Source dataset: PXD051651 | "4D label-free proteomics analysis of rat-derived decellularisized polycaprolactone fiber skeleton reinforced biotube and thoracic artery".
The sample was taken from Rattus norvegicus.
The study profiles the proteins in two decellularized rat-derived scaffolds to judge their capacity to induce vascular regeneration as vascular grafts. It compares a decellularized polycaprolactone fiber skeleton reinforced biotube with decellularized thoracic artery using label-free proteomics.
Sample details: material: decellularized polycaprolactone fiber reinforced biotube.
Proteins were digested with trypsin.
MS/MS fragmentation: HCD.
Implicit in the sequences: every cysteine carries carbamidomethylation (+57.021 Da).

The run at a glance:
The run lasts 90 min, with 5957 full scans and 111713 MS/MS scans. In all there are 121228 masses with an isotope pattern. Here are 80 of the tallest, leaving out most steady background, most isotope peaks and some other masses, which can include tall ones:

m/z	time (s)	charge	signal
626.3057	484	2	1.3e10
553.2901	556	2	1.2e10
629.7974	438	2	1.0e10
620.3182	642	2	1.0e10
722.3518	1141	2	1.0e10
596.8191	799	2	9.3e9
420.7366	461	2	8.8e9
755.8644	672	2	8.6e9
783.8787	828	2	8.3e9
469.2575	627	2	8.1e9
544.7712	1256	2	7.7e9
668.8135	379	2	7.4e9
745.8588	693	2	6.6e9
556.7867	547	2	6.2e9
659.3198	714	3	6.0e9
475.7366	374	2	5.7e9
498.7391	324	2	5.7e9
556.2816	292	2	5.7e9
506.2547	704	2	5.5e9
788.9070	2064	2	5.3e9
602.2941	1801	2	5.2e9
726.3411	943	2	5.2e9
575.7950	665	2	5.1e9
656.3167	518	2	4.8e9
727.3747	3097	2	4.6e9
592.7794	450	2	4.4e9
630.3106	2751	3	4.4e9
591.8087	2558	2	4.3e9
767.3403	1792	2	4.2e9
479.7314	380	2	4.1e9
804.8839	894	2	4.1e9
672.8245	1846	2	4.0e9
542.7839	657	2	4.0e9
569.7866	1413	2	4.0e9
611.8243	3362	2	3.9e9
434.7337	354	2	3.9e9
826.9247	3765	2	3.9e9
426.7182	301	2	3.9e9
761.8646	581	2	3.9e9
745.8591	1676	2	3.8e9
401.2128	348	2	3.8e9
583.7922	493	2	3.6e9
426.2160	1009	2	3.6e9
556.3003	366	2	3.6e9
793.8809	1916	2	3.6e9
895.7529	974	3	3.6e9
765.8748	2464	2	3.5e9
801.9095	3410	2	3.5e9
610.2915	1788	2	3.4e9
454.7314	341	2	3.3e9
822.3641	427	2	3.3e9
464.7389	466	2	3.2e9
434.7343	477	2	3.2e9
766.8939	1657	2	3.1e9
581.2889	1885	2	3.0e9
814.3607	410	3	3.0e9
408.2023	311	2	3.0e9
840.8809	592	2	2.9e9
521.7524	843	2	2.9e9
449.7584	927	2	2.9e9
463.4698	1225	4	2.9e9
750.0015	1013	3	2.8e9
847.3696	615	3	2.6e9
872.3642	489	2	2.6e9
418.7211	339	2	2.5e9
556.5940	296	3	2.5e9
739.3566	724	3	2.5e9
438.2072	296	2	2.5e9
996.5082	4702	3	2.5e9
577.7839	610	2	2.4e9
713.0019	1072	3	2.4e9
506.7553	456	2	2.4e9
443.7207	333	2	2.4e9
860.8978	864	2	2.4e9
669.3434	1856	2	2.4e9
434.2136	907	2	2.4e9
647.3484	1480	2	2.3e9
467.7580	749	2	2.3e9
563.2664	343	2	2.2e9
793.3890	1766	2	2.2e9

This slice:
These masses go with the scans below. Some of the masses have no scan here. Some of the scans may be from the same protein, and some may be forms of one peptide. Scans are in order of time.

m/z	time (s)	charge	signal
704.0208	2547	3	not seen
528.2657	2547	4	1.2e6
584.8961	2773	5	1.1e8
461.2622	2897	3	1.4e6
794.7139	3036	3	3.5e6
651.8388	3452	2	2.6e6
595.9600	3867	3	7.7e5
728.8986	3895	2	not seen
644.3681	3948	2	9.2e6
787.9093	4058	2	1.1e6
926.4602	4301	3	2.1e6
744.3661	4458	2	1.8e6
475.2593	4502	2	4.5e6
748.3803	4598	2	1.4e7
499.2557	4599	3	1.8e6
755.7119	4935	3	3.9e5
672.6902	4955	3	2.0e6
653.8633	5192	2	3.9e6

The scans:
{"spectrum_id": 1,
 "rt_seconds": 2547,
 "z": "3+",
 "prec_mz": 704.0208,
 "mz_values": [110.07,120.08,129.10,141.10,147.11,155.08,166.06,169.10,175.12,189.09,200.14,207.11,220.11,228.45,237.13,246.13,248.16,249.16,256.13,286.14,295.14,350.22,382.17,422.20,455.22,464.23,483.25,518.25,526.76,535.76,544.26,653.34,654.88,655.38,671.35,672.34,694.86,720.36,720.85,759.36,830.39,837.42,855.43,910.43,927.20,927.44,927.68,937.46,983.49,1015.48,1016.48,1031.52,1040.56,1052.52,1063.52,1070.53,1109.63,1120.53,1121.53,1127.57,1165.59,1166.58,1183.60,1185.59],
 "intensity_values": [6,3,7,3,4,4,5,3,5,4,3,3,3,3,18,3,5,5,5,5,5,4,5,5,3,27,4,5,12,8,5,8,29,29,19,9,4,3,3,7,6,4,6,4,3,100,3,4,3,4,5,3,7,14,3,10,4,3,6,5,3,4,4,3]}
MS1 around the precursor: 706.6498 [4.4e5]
Matched peaks: 175.12 = y1 +R, 544.26 = y4 +THM, 759.36 = y6 +SQ, 830.39 = y7 +A, 927.44 = y8 +P, 464.23 = y8++, 1127.57 = y10 +SL, 720.36 = y13++ +PSQ, 937.46 = y17++, 237.13 = b2 +VH, 350.22 = b3 +L, 671.35 = b6 +SFS, 855.43 = b8 +PS, 983.49 = b9 +Q, 1070.53 = b10 +S, 535.76 = b10++, 1183.60 = b11 +L, 910.43 = y8-NH3, 455.22 = y8-H2O++, 653.34 = b6-H2O, 837.42 = b8-H2O, 483.25 = b9-H2O++, 1052.52 = b10-H2O, 526.76 = b10-H2O++, 1165.59 = b11-H2O, 1166.58 = b11-NH3, 141.10 = int(PA-CO), 169.10 = int(PA), 256.13 = int(PAS), 110.07 = H immonium, 120.08 = F immonium
ID: VHLSFSPSQSLPASQTHMR
Certainty: 0.99
Could also be: none
Protein: Alpha-1-inhibitor 3 (A1i3, P14046) (or a close relative)

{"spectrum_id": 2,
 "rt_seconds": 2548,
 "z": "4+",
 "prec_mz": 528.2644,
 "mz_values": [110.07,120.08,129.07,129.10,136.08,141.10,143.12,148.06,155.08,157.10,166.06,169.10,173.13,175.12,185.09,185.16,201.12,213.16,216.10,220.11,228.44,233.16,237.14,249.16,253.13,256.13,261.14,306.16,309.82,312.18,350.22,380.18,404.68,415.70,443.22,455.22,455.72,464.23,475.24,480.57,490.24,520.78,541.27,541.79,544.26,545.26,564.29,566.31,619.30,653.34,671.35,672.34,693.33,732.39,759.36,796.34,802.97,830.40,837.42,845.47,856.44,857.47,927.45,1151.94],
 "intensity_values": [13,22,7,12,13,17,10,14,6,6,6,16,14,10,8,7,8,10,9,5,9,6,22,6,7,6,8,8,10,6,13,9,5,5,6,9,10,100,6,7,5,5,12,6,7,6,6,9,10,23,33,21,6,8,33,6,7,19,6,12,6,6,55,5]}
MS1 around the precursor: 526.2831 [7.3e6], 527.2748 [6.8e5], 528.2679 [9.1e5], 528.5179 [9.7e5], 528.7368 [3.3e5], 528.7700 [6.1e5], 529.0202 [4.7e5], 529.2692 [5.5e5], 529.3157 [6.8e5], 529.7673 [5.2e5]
Same neutral mass as scan 1, at another charge and at about the same time. Recurring here: that scan's b3, b6, y1, y4, y6, y7, y8 and y8++.
Matched peaks: 175.12 = y1 +R, 306.16 = y2 +M, 443.22 = y3 +H, 544.26 = y4 +T, 759.36 = y6 +SQ, 380.18 = y6++, 830.40 = y7 +A, 415.70 = y7++, 927.45 = y8 +P, 464.23 = y8++, 309.82 = y8+++, 520.78 = y9++ +L, 564.29 = y10++ +S, 480.57 = y13+++ +PSQ, 837.42 = y15++ +FS, 237.14 = b2 +VH, 350.22 = b3 +L, 671.35 = b6 +SFS, 455.22 = y8-H2O++, 455.72 = y8-NH3++, 619.30 = y11-H2O++, 566.31 = b5-H2O, 653.34 = b6-H2O, 141.10 = int(PA-CO), 157.10 = int(SP-CO), 169.10 = int(PA), 173.13 = int(LS-CO), 185.09 = int(SP), 201.12 = int(LS), 216.10 = int(SQ), 256.13 = int(PAS), 110.07 = H immonium, 120.08 = F immonium
ID: VHLSFSPSQSLPASQTHMR
Certainty: 0.90
Could also be: none
Protein: Alpha-1-inhibitor 3 (A1i3, P14046) (or a close relative)

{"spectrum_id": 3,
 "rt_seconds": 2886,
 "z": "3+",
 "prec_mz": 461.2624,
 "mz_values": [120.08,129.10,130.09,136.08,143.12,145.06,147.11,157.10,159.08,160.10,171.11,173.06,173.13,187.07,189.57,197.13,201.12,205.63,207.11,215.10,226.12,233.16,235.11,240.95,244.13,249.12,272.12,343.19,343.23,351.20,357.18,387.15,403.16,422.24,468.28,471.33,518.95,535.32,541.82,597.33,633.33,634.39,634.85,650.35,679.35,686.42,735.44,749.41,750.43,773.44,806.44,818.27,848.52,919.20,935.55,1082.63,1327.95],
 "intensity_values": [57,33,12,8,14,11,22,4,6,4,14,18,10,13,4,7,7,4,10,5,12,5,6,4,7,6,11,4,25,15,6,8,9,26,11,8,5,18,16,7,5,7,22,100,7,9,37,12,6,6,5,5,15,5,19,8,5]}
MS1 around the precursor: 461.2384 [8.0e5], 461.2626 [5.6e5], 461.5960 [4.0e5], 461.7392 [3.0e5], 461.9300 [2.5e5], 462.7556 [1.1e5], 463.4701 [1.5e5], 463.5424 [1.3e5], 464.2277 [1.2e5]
Matched peaks: 147.11 = y1 +K, 343.23 = y3 +PV, 471.33 = y4 +K, 634.39 = y5 +Y, 735.44 = y6 +T, 848.52 = y7 +I, 935.55 = y8 +S, 468.28 = y8++, 1082.63 = y9 +F, 541.82 = y9++, 634.85 = y11++ +GE, 171.11 = b2 +LG, 129.10 = y1-H2O, 130.09 = y1-NH3, 597.33 = y10-H2O++, 143.12 = a2, 159.08 = int(GE-CO), 173.13 = int(SI-CO), 187.07 = int(GE), 197.13 = int(PV), 201.12 = int(SI), 207.11 = int(FS-CO), 235.11 = int(FS), 120.08 = F immonium, 136.08 = Y immonium
ID: LGEFSITYKPVK
Certainty: 0.99
Could also be: none
Protein: Small ribosomal subunit protein uS19 (Rps15, P62845)

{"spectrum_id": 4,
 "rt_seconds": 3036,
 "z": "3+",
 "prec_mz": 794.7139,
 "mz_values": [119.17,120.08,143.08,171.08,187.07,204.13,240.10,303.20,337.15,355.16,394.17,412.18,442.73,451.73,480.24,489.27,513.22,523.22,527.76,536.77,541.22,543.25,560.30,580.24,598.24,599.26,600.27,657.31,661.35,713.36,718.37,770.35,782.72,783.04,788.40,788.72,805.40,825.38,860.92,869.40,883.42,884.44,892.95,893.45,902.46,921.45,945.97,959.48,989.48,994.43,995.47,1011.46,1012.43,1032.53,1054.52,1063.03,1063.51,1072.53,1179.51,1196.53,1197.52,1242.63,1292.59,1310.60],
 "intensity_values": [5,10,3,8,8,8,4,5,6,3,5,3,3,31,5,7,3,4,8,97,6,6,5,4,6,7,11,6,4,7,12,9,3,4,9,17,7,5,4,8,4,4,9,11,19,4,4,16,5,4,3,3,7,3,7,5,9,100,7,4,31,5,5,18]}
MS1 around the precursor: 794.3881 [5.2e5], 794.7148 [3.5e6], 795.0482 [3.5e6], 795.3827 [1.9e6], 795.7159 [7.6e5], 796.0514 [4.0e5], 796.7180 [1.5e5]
Matched peaks: 1032.53 = y9, 860.92 = y15++, 945.97 = y17++ +GI, 989.48 = y18++ +S, 1063.03 = y19++ +F, 661.35 = y12-H2O++, 1054.52 = y19-NH3++, 240.10 = b2-H2O, 513.22 = b9-H2O++, 788.72 = precursor-H2O+++, 120.08 = F immonium
ID: QQ[Deamidated]FSGIDEHGHLTINTELEGR
Certainty: 0.35
Could also be: Q[Deamidated]QFSGIDEHGHLTINTELEGR (0.30)
Protein: Nidogen 1 (Nid1, F1LM84), if the peptide is right

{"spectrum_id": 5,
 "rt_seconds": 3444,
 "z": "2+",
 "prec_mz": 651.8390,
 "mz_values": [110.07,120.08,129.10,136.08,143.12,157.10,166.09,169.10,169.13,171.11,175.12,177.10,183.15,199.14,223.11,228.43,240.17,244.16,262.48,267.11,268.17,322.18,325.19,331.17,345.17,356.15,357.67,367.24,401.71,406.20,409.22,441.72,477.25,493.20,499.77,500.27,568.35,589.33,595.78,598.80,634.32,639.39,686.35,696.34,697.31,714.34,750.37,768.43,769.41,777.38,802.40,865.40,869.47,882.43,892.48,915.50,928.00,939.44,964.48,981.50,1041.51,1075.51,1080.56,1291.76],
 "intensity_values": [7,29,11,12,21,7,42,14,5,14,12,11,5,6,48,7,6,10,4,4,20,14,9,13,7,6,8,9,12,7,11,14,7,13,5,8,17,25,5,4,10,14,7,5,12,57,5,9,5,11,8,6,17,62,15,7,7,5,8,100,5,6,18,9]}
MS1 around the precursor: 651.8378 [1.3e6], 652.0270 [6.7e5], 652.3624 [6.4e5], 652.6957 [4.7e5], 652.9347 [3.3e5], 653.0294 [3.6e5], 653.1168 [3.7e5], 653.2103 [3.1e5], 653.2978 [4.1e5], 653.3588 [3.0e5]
Matched peaks: 166.09 = y1 +F, 223.11 = y2 +G, 322.18 = y3 +V, 589.33 = y6 +PAV, 714.34 = b6, 357.67 = b6++, 406.20 = b7++ +P, 882.43 = b8 +A, 441.72 = b8++, 981.50 = b9 +V, 1080.56 = b10 +V, 356.15 = b3-NH3, 696.34 = b6-H2O, 697.31 = b6-NH3, 865.40 = b8-NH3, 964.48 = b9-NH3, 686.35 = a6, 129.10 = int(VG-CO), 143.12 = int(AV-CO), 157.10 = int(VG), 169.10 = int(PA), 171.11 = int(AV), 199.14 = int(VV), 268.17 = int(VPA), 325.19 = int(QVP), 367.24 = int(VPAV), 120.08 = F immonium
ID: KDENQVPAVVGF
Certainty: 0.99
Could also be: none
Protein: Nidogen 1 (Nid1, F1LM84)

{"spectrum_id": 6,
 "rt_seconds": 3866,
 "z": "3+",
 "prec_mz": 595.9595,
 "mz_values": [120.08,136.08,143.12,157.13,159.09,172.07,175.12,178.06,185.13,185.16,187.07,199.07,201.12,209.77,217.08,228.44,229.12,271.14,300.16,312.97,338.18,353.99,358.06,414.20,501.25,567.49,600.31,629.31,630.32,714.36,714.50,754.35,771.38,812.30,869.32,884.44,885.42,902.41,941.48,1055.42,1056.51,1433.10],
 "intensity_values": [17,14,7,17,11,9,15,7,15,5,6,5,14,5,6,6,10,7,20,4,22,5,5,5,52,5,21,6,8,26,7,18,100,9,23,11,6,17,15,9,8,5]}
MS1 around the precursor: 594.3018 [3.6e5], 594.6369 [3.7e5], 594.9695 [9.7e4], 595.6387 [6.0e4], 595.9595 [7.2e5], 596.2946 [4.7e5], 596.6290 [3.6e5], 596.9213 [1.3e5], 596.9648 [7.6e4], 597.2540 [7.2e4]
Matched peaks: 175.12 = y1 +R, 338.18 = y2 +Y, 501.25 = y3 +Y, 600.31 = y4 +V, 714.36 = y5 +N, 771.38 = y6 +G, 941.48 = y8 +GL, 1056.51 = y9 +D, 185.13 = b2 +LA, 300.16 = b3 +D, 629.31 = b6 +LDT, 902.41 = b9 +TDG, 754.35 = y6-NH3, 157.13 = a2, 172.07 = int(GN), 187.07 = int(AD), 199.07 = int(DT-H2O), 201.12 = int(DL-CO), 217.08 = int(DT), 229.12 = int(DL), 271.14 = int(GNV), 136.08 = Y immonium
ID: LADLDTTDGLGNVYYR
Certainty: 0.99
Could also be: none
Protein: Nidogen 1 (Nid1, F1LM84)

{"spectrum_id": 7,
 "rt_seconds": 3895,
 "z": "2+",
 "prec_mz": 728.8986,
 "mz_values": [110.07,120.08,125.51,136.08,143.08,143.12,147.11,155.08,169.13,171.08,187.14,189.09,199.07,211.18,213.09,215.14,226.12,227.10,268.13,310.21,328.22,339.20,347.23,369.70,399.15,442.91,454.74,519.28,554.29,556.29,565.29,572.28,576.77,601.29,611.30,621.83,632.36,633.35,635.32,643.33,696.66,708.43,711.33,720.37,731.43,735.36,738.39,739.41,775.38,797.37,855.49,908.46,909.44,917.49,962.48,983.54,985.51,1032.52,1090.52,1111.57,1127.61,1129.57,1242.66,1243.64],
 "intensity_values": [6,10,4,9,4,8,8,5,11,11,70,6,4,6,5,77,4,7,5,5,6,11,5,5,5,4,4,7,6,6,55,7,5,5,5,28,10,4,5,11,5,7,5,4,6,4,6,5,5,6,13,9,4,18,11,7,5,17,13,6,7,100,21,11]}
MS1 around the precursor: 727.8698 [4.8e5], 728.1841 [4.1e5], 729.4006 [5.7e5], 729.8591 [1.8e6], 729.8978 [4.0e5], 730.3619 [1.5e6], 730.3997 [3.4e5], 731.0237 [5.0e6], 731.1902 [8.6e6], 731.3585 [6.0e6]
Matched peaks: 147.11 = y1 +K, 519.28 = y5, 632.36 = y6 +I, 731.43 = y7 +V, 917.49 = y9 +GE, 1032.52 = y10 +D, 1129.57 = y11 +P, 565.29 = y11++, 1242.66 = y12 +L, 621.83 = y12++, 215.14 = b2 +TI, 328.22 = b3 +L, 1111.57 = y11-H2O, 556.29 = y11-H2O++, 310.21 = b3-H2O, 187.14 = a2, 213.09 = int(PD), 399.15 = int(PDGE)
ID: TILPDGEVIADSVK
Certainty: 0.99
Could also be: none
Protein: Alpha-1-inhibitor 3 (A1i3, P14046) (or a close relative)

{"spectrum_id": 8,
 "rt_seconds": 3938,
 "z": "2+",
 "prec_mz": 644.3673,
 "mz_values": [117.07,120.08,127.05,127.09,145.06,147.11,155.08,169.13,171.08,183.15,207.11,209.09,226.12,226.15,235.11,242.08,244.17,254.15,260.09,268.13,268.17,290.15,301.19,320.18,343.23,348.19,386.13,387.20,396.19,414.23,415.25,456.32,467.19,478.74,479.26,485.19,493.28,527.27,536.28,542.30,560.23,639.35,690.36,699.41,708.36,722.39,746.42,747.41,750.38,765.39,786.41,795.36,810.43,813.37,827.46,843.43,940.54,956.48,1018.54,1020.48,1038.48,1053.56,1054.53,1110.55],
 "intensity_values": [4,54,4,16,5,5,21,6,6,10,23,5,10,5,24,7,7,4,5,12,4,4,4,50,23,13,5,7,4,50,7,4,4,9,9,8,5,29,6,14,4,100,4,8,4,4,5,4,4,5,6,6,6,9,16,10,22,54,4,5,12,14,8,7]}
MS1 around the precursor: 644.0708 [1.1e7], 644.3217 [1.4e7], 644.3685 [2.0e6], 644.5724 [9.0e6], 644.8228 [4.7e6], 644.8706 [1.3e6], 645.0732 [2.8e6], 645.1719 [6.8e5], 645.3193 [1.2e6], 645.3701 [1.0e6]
Matched peaks: 147.11 = y1 +K, 343.23 = y3 +PV, 456.32 = y4 +I, 699.41 = y6 +QD, 827.46 = y7 +Q, 414.23 = y7++, 940.54 = y8 +I, 235.11 = b2 +SF, 348.19 = b3 +I, 810.43 = y7-NH3, 207.11 = a2, 120.08 = F immonium
ID: SFIIQQDIPVK
Certainty: 0.99
Could also be: none
Protein: Alpha-1-inhibitor 3 (A1i3, P14046) (or a close relative)

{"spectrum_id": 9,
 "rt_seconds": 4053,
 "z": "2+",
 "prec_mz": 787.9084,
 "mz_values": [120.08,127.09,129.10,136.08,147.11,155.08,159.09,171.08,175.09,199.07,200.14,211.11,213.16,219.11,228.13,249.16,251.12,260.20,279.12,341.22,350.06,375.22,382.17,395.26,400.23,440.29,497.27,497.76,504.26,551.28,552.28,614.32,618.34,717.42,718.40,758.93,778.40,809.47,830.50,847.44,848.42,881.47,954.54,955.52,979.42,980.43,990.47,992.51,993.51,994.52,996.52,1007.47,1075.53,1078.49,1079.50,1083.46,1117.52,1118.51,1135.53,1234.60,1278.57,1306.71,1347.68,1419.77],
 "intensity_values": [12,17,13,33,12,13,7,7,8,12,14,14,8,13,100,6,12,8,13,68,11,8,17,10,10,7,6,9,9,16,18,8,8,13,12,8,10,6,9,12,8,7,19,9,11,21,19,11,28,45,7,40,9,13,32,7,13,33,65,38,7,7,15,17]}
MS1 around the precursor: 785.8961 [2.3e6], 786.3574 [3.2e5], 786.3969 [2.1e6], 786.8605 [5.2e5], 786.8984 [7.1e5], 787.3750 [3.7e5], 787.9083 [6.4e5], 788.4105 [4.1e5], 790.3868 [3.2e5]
Matched peaks: 147.11 = y1 +K, 260.20 = y2 +L, 375.22 = y3 +D, 504.26 = y4 +E, 718.40 = y6 +TL, 847.44 = y7 +E, 1007.47 = y8 +C, 1135.53 = y9 +Q, 1234.60 = y10 +V, 1347.68 = y11 +L, 228.13 = b2 +LN, 341.22 = b3 +L, 440.29 = b4 +V, 129.10 = y1-H2O, 1117.52 = y9-H2O, 1118.51 = y9-NH3, 211.11 = b2-NH3, 200.14 = a2, 213.16 = int(LV)
ID: LNLVQCETLEDLK
Certainty: 0.99
Could also be: none
Protein: V-type proton ATPase subunit (Atp6v0d1, Q5M7T6)

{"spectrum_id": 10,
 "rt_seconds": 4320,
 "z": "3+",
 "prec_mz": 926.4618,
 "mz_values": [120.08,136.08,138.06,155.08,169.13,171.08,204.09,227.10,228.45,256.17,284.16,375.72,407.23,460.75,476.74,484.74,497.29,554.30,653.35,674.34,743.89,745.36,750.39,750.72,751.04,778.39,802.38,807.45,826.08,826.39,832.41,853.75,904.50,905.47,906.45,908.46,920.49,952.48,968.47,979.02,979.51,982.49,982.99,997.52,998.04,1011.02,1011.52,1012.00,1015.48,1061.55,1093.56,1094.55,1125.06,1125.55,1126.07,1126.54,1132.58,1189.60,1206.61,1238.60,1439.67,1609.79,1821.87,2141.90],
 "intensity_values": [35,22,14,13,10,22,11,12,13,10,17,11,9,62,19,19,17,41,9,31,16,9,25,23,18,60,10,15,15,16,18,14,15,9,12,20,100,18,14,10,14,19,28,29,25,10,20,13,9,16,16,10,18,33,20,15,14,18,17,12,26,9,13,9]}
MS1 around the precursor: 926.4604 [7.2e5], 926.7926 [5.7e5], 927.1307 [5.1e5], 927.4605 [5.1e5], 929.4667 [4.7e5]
Matched peaks: none
ID: no confident match

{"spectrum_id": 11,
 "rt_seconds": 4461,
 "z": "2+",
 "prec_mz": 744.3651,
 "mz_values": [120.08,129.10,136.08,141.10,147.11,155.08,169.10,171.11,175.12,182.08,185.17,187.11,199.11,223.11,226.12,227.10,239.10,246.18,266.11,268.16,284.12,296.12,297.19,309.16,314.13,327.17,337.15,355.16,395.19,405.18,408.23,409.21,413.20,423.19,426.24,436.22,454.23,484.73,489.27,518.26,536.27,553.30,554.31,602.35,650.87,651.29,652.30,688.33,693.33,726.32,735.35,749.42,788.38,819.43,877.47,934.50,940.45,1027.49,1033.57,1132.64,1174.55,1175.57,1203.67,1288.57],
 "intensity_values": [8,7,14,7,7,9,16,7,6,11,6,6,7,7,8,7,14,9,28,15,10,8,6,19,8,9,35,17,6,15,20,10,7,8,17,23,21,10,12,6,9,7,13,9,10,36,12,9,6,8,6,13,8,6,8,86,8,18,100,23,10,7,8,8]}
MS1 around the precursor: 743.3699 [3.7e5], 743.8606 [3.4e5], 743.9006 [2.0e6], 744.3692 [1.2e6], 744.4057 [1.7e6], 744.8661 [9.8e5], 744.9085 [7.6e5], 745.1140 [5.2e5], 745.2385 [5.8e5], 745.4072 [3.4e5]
Matched peaks: 182.08 = y1 +Y, 239.10 = y2 +G, 651.29 = y6, 423.19 = b4, 536.27 = b5 +I, 934.50 = b9, 405.18 = b4-H2O, 518.26 = b5-H2O, 819.43 = b8-H2O, 223.11 = a2, 395.19 = a4, 735.35 = precursor-H2O++, 296.12 = int(PES-H2O), 314.13 = int(PES), 413.20 = int(PESV), 136.08 = Y immonium
ID: SYTAISTIPESVGY
Certainty: 0.90
Could also be: none
Protein: Nidogen 1 (Nid1, F1LM84)

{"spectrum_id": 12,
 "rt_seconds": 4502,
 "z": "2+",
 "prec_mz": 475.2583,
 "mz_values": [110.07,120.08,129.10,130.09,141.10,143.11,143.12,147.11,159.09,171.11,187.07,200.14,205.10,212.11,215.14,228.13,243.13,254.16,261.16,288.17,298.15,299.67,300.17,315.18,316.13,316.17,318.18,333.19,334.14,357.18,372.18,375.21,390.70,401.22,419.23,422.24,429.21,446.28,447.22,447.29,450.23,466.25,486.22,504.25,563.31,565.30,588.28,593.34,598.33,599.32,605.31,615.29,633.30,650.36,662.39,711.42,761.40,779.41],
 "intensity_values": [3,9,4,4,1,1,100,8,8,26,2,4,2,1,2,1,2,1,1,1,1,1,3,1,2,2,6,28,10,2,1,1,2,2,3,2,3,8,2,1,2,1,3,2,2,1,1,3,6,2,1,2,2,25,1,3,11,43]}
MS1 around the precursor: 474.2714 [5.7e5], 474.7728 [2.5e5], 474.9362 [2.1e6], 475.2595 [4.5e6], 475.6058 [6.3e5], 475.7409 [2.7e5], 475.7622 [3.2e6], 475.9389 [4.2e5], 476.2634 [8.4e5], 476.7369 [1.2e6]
Matched peaks: 147.11 = y1 +K, 333.19 = y2 +W, 446.28 = y3 +L, 593.34 = y4 +F, 650.36 = y5 +G, 779.41 = y6 +E, 171.11 = b2 +GL, 357.18 = b4 +EG, 129.10 = y1-H2O, 130.09 = y1-NH3, 315.18 = y2-H2O, 316.17 = y2-NH3, 761.40 = y6-H2O, 599.32 = b6-H2O, 143.12 = a2, 466.25 = precursor-H2O++, 187.07 = int(EG), 205.10 = int(GF), 215.14 = int(LE-CO), 243.13 = int(LE), 261.16 = int(FL), 300.17 = int(LW), 316.13 = int(EGF-H2O), 318.18 = int(GFL), 334.14 = int(EGF), 447.22 = int(LEGF), 120.08 = F immonium, 159.09 = W immonium
ID: GLEGFLWK
Certainty: 0.99
Could also be: none
Protein: Nidogen 1 (Nid1, F1LM84)

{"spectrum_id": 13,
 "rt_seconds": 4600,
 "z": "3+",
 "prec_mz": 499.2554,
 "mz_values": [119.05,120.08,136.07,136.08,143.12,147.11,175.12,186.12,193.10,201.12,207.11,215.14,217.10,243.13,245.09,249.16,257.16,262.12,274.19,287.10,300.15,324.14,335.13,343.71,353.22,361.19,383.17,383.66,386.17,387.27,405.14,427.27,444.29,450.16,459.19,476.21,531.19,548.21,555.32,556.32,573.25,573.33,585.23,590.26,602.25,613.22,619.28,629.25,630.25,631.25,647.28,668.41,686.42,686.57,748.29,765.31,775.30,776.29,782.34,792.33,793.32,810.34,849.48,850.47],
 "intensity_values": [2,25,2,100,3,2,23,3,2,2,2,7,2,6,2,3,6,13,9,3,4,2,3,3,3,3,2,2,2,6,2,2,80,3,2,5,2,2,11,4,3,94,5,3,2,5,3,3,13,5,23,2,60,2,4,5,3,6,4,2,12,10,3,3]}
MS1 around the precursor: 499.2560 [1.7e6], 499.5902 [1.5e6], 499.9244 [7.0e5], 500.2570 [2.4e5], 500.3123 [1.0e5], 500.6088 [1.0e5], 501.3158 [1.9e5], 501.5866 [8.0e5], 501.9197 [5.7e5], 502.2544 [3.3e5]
Matched peaks: 175.12 = y1 +R, 274.19 = y2 +V, 387.27 = y3 +L, 444.29 = y4 +G, 573.33 = y5 +E, 686.42 = y6 +L, 343.71 = y6++, 849.48 = y7 +Y, 262.12 = b2 +FN, 361.19 = b3 +V, 476.21 = b4 +D, 590.26 = b5 +N, 647.28 = b6 +G, 810.34 = b7 +Y, 257.16 = y2-NH3, 427.27 = y4-NH3, 555.32 = y5-H2O, 668.41 = y6-H2O, 245.09 = b2-NH3, 459.19 = b4-NH3, 630.25 = b6-NH3, 792.33 = b7-H2O, 793.32 = b7-NH3, 619.28 = a6, 782.34 = a7, 215.14 = int(LE-CO), 243.13 = int(LE), 287.10 = int(DNG), 300.15 = int(LEG), 335.13 = int(NGY), 386.17 = int(VDNG), 450.16 = int(DNGY), 120.08 = F immonium, 136.08 = Y immonium
ID: FNVDNGYLEGLVR
Certainty: 0.99
Could also be: none
Protein: V-type proton ATPase subunit (Atp6v0d1, Q5M7T6)

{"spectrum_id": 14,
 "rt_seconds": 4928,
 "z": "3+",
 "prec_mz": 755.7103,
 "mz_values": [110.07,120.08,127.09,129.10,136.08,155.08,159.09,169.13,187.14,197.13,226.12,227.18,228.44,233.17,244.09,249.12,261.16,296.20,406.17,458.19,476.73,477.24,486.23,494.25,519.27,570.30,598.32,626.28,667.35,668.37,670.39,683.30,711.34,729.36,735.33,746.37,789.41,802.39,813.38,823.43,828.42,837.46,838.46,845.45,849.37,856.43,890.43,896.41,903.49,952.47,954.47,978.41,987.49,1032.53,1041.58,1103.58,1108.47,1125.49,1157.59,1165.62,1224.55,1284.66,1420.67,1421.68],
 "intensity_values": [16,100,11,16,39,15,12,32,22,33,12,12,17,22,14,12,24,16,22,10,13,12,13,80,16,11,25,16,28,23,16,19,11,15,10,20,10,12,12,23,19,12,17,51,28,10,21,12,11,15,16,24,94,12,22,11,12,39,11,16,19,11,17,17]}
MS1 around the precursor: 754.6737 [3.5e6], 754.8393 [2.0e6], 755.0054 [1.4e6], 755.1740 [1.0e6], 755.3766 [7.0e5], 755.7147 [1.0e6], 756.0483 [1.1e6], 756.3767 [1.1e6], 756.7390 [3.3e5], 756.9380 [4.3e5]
Matched peaks: 406.17 = y3 +HSY, 735.33 = y6 +TDL, 849.37 = y7 +N, 978.41 = y8 +E, 1125.49 = y9 +F, 1224.55 = y10 +V, 1420.67 = y12 +PV, 261.16 = b2 +IF, 746.37 = b7, 845.45 = b8 +V, 1041.58 = b10 +PV, 1108.47 = y9-NH3, 729.36 = b7-NH3, 828.42 = b8-NH3, 233.17 = a2, 296.20 = int(VPV), 110.07 = H immonium, 120.08 = F immonium, 136.08 = Y immonium, 1421.68 = y12 iso1
ID: IFVGNSQVPVVFENTDLHSY
Certainty: 0.90
Could also be: none
Protein: Nidogen 1 (Nid1, F1LM84)

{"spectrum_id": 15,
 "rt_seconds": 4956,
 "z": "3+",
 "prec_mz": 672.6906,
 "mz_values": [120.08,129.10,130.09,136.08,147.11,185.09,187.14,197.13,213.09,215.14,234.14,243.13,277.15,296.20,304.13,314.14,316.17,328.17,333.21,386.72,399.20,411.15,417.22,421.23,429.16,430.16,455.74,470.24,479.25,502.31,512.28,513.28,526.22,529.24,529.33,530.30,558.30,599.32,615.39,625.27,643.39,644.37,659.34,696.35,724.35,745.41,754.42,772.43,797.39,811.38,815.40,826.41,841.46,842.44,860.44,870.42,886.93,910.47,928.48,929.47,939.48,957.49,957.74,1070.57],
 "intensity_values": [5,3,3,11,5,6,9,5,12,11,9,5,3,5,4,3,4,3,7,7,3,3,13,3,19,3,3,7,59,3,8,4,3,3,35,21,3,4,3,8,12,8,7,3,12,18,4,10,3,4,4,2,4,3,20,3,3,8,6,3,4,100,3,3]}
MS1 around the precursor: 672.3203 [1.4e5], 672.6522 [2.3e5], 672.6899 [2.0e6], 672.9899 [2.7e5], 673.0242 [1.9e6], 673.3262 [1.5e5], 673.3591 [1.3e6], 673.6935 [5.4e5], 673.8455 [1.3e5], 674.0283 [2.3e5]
Matched peaks: 147.11 = y1 +K, 234.14 = y2 +S, 333.21 = y3 +V, 529.33 = y5 +PV, 745.41 = y7 +TD, 860.44 = y8 +D, 957.49 = y9 +P, 479.25 = y9++, 1070.57 = y10 +L, 215.14 = b2 +IT, 417.22 = b4 +MA, 530.30 = b5 +L, 643.39 = b6 +L, 772.43 = b7 +E, 129.10 = y1-H2O, 130.09 = y1-NH3, 939.48 = y9-H2O, 470.24 = y9-H2O++, 197.13 = b2-H2O, 328.17 = b3-H2O, 399.20 = b4-H2O, 512.28 = b5-H2O, 754.42 = b7-H2O, 841.46 = b8-H2O, 928.48 = b9-H2O, 187.14 = a2, 502.31 = a5, 615.39 = a6, 185.09 = int(PD-CO), 213.09 = int(PD), 243.13 = int(LE), 296.20 = int(PVV), 304.13 = int(TMA), 314.14 = int(PDT), 316.17 = int(MAL), 429.16 = int(PDTD), 526.22 = int(PDTDP)
ID: ITMALLESSLPDTDPVVSK
Certainty: 0.99
Could also be: none
Protein: Alpha-1-inhibitor 3 (A1i3, P14046) (or a close relative)

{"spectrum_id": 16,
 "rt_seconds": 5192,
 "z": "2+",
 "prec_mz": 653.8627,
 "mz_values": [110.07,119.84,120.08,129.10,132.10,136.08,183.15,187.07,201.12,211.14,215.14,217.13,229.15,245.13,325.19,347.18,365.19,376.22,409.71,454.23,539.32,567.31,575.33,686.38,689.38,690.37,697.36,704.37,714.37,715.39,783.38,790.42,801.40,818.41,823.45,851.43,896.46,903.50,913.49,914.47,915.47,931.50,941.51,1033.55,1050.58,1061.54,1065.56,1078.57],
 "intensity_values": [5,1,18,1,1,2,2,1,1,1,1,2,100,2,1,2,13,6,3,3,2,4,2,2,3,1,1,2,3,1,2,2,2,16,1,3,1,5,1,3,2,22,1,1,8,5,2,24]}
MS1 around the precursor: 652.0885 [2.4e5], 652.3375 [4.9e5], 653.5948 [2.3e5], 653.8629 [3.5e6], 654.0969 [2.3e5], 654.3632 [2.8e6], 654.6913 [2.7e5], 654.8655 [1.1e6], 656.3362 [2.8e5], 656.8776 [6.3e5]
Matched peaks: 132.10 = y1 +L, 229.15 = y2 +P, 376.22 = y3 +F, 365.19 = b3 +NLH, 575.33 = b5 +PL, 689.38 = b6 +N, 818.41 = b7 +E, 409.71 = b7++, 931.50 = b8 +L, 1078.57 = b9 +F, 211.14 = y2-H2O, 347.18 = b3-H2O, 801.40 = b7-NH3, 913.49 = b8-H2O, 914.47 = b8-NH3, 1061.54 = b9-NH3, 790.42 = a7, 903.50 = a8, 1050.58 = a9, 217.13 = int(FP-CO), 245.13 = int(FP), 325.19 = int(PLN), 454.23 = int(PLNE), 567.31 = int(PLNEL), 110.07 = H immonium, 120.08 = F immonium
ID: NLHPLNELFPL
Certainty: 0.99
Could also be: none
Protein: Alpha-1-inhibitor 3 (A1i3, P14046) (or a close relative)

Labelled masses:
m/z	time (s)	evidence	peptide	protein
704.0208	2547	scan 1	VHLSFSPSQSLPASQTHMR	A1i3 (or a close relative)
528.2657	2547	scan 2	VHLSFSPSQSLPASQTHMR	A1i3 (or a close relative)
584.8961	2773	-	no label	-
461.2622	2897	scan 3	LGEFSITYKPVK	Rps15
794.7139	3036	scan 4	QQ[Deamidated]FSGIDEHGHLTINTELEGR (only a guess)	Nid1, if the peptide is right
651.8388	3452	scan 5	KDENQVPAVVGF	Nid1
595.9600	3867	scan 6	LADLDTTDGLGNVYYR	Nid1
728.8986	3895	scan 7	TILPDGEVIADSVK	A1i3 (or a close relative)
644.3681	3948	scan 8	SFIIQQDIPVK	A1i3 (or a close relative)
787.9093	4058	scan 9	LNLVQCETLEDLK	Atp6v0d1
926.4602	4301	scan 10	no label	-
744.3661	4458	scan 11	SYTAISTIPESVGY	Nid1
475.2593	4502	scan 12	GLEGFLWK	Nid1
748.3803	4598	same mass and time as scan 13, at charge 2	FNVDNGYLEGLVR	Atp6v0d1
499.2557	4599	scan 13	FNVDNGYLEGLVR	Atp6v0d1
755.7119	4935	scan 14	IFVGNSQVPVVFENTDLHSY	Nid1
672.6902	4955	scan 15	ITMALLESSLPDTDPVVSK	A1i3 (or a close relative)
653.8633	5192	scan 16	NLHPLNELFPL	A1i3 (or a close relative)

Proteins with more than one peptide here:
- Scans 1, 2, 7, 8, 15 and 16: 5 peptides of Alpha-1-inhibitor 3 (A1i3, P14046). These scans cover residues 154-164, 544-557, 568-586, 1108-1126 and 1433-1443 of its 1477 residues. Each could also come from a close relative.
- Scans 5, 6, 11, 12 and 14: 5 peptides of Nidogen 1 (Nid1, F1LM84). These scans cover residues 108-123, 210-221, 224-231, 441-460 and 468-481 of its 1246 residues. Scan 4 may belong here too.
- Scans 9 and 13: 2 peptides of V-type proton ATPase subunit (Atp6v0d1, Q5M7T6). These scans cover residues 9-21 and 34-46 of its 351 residues.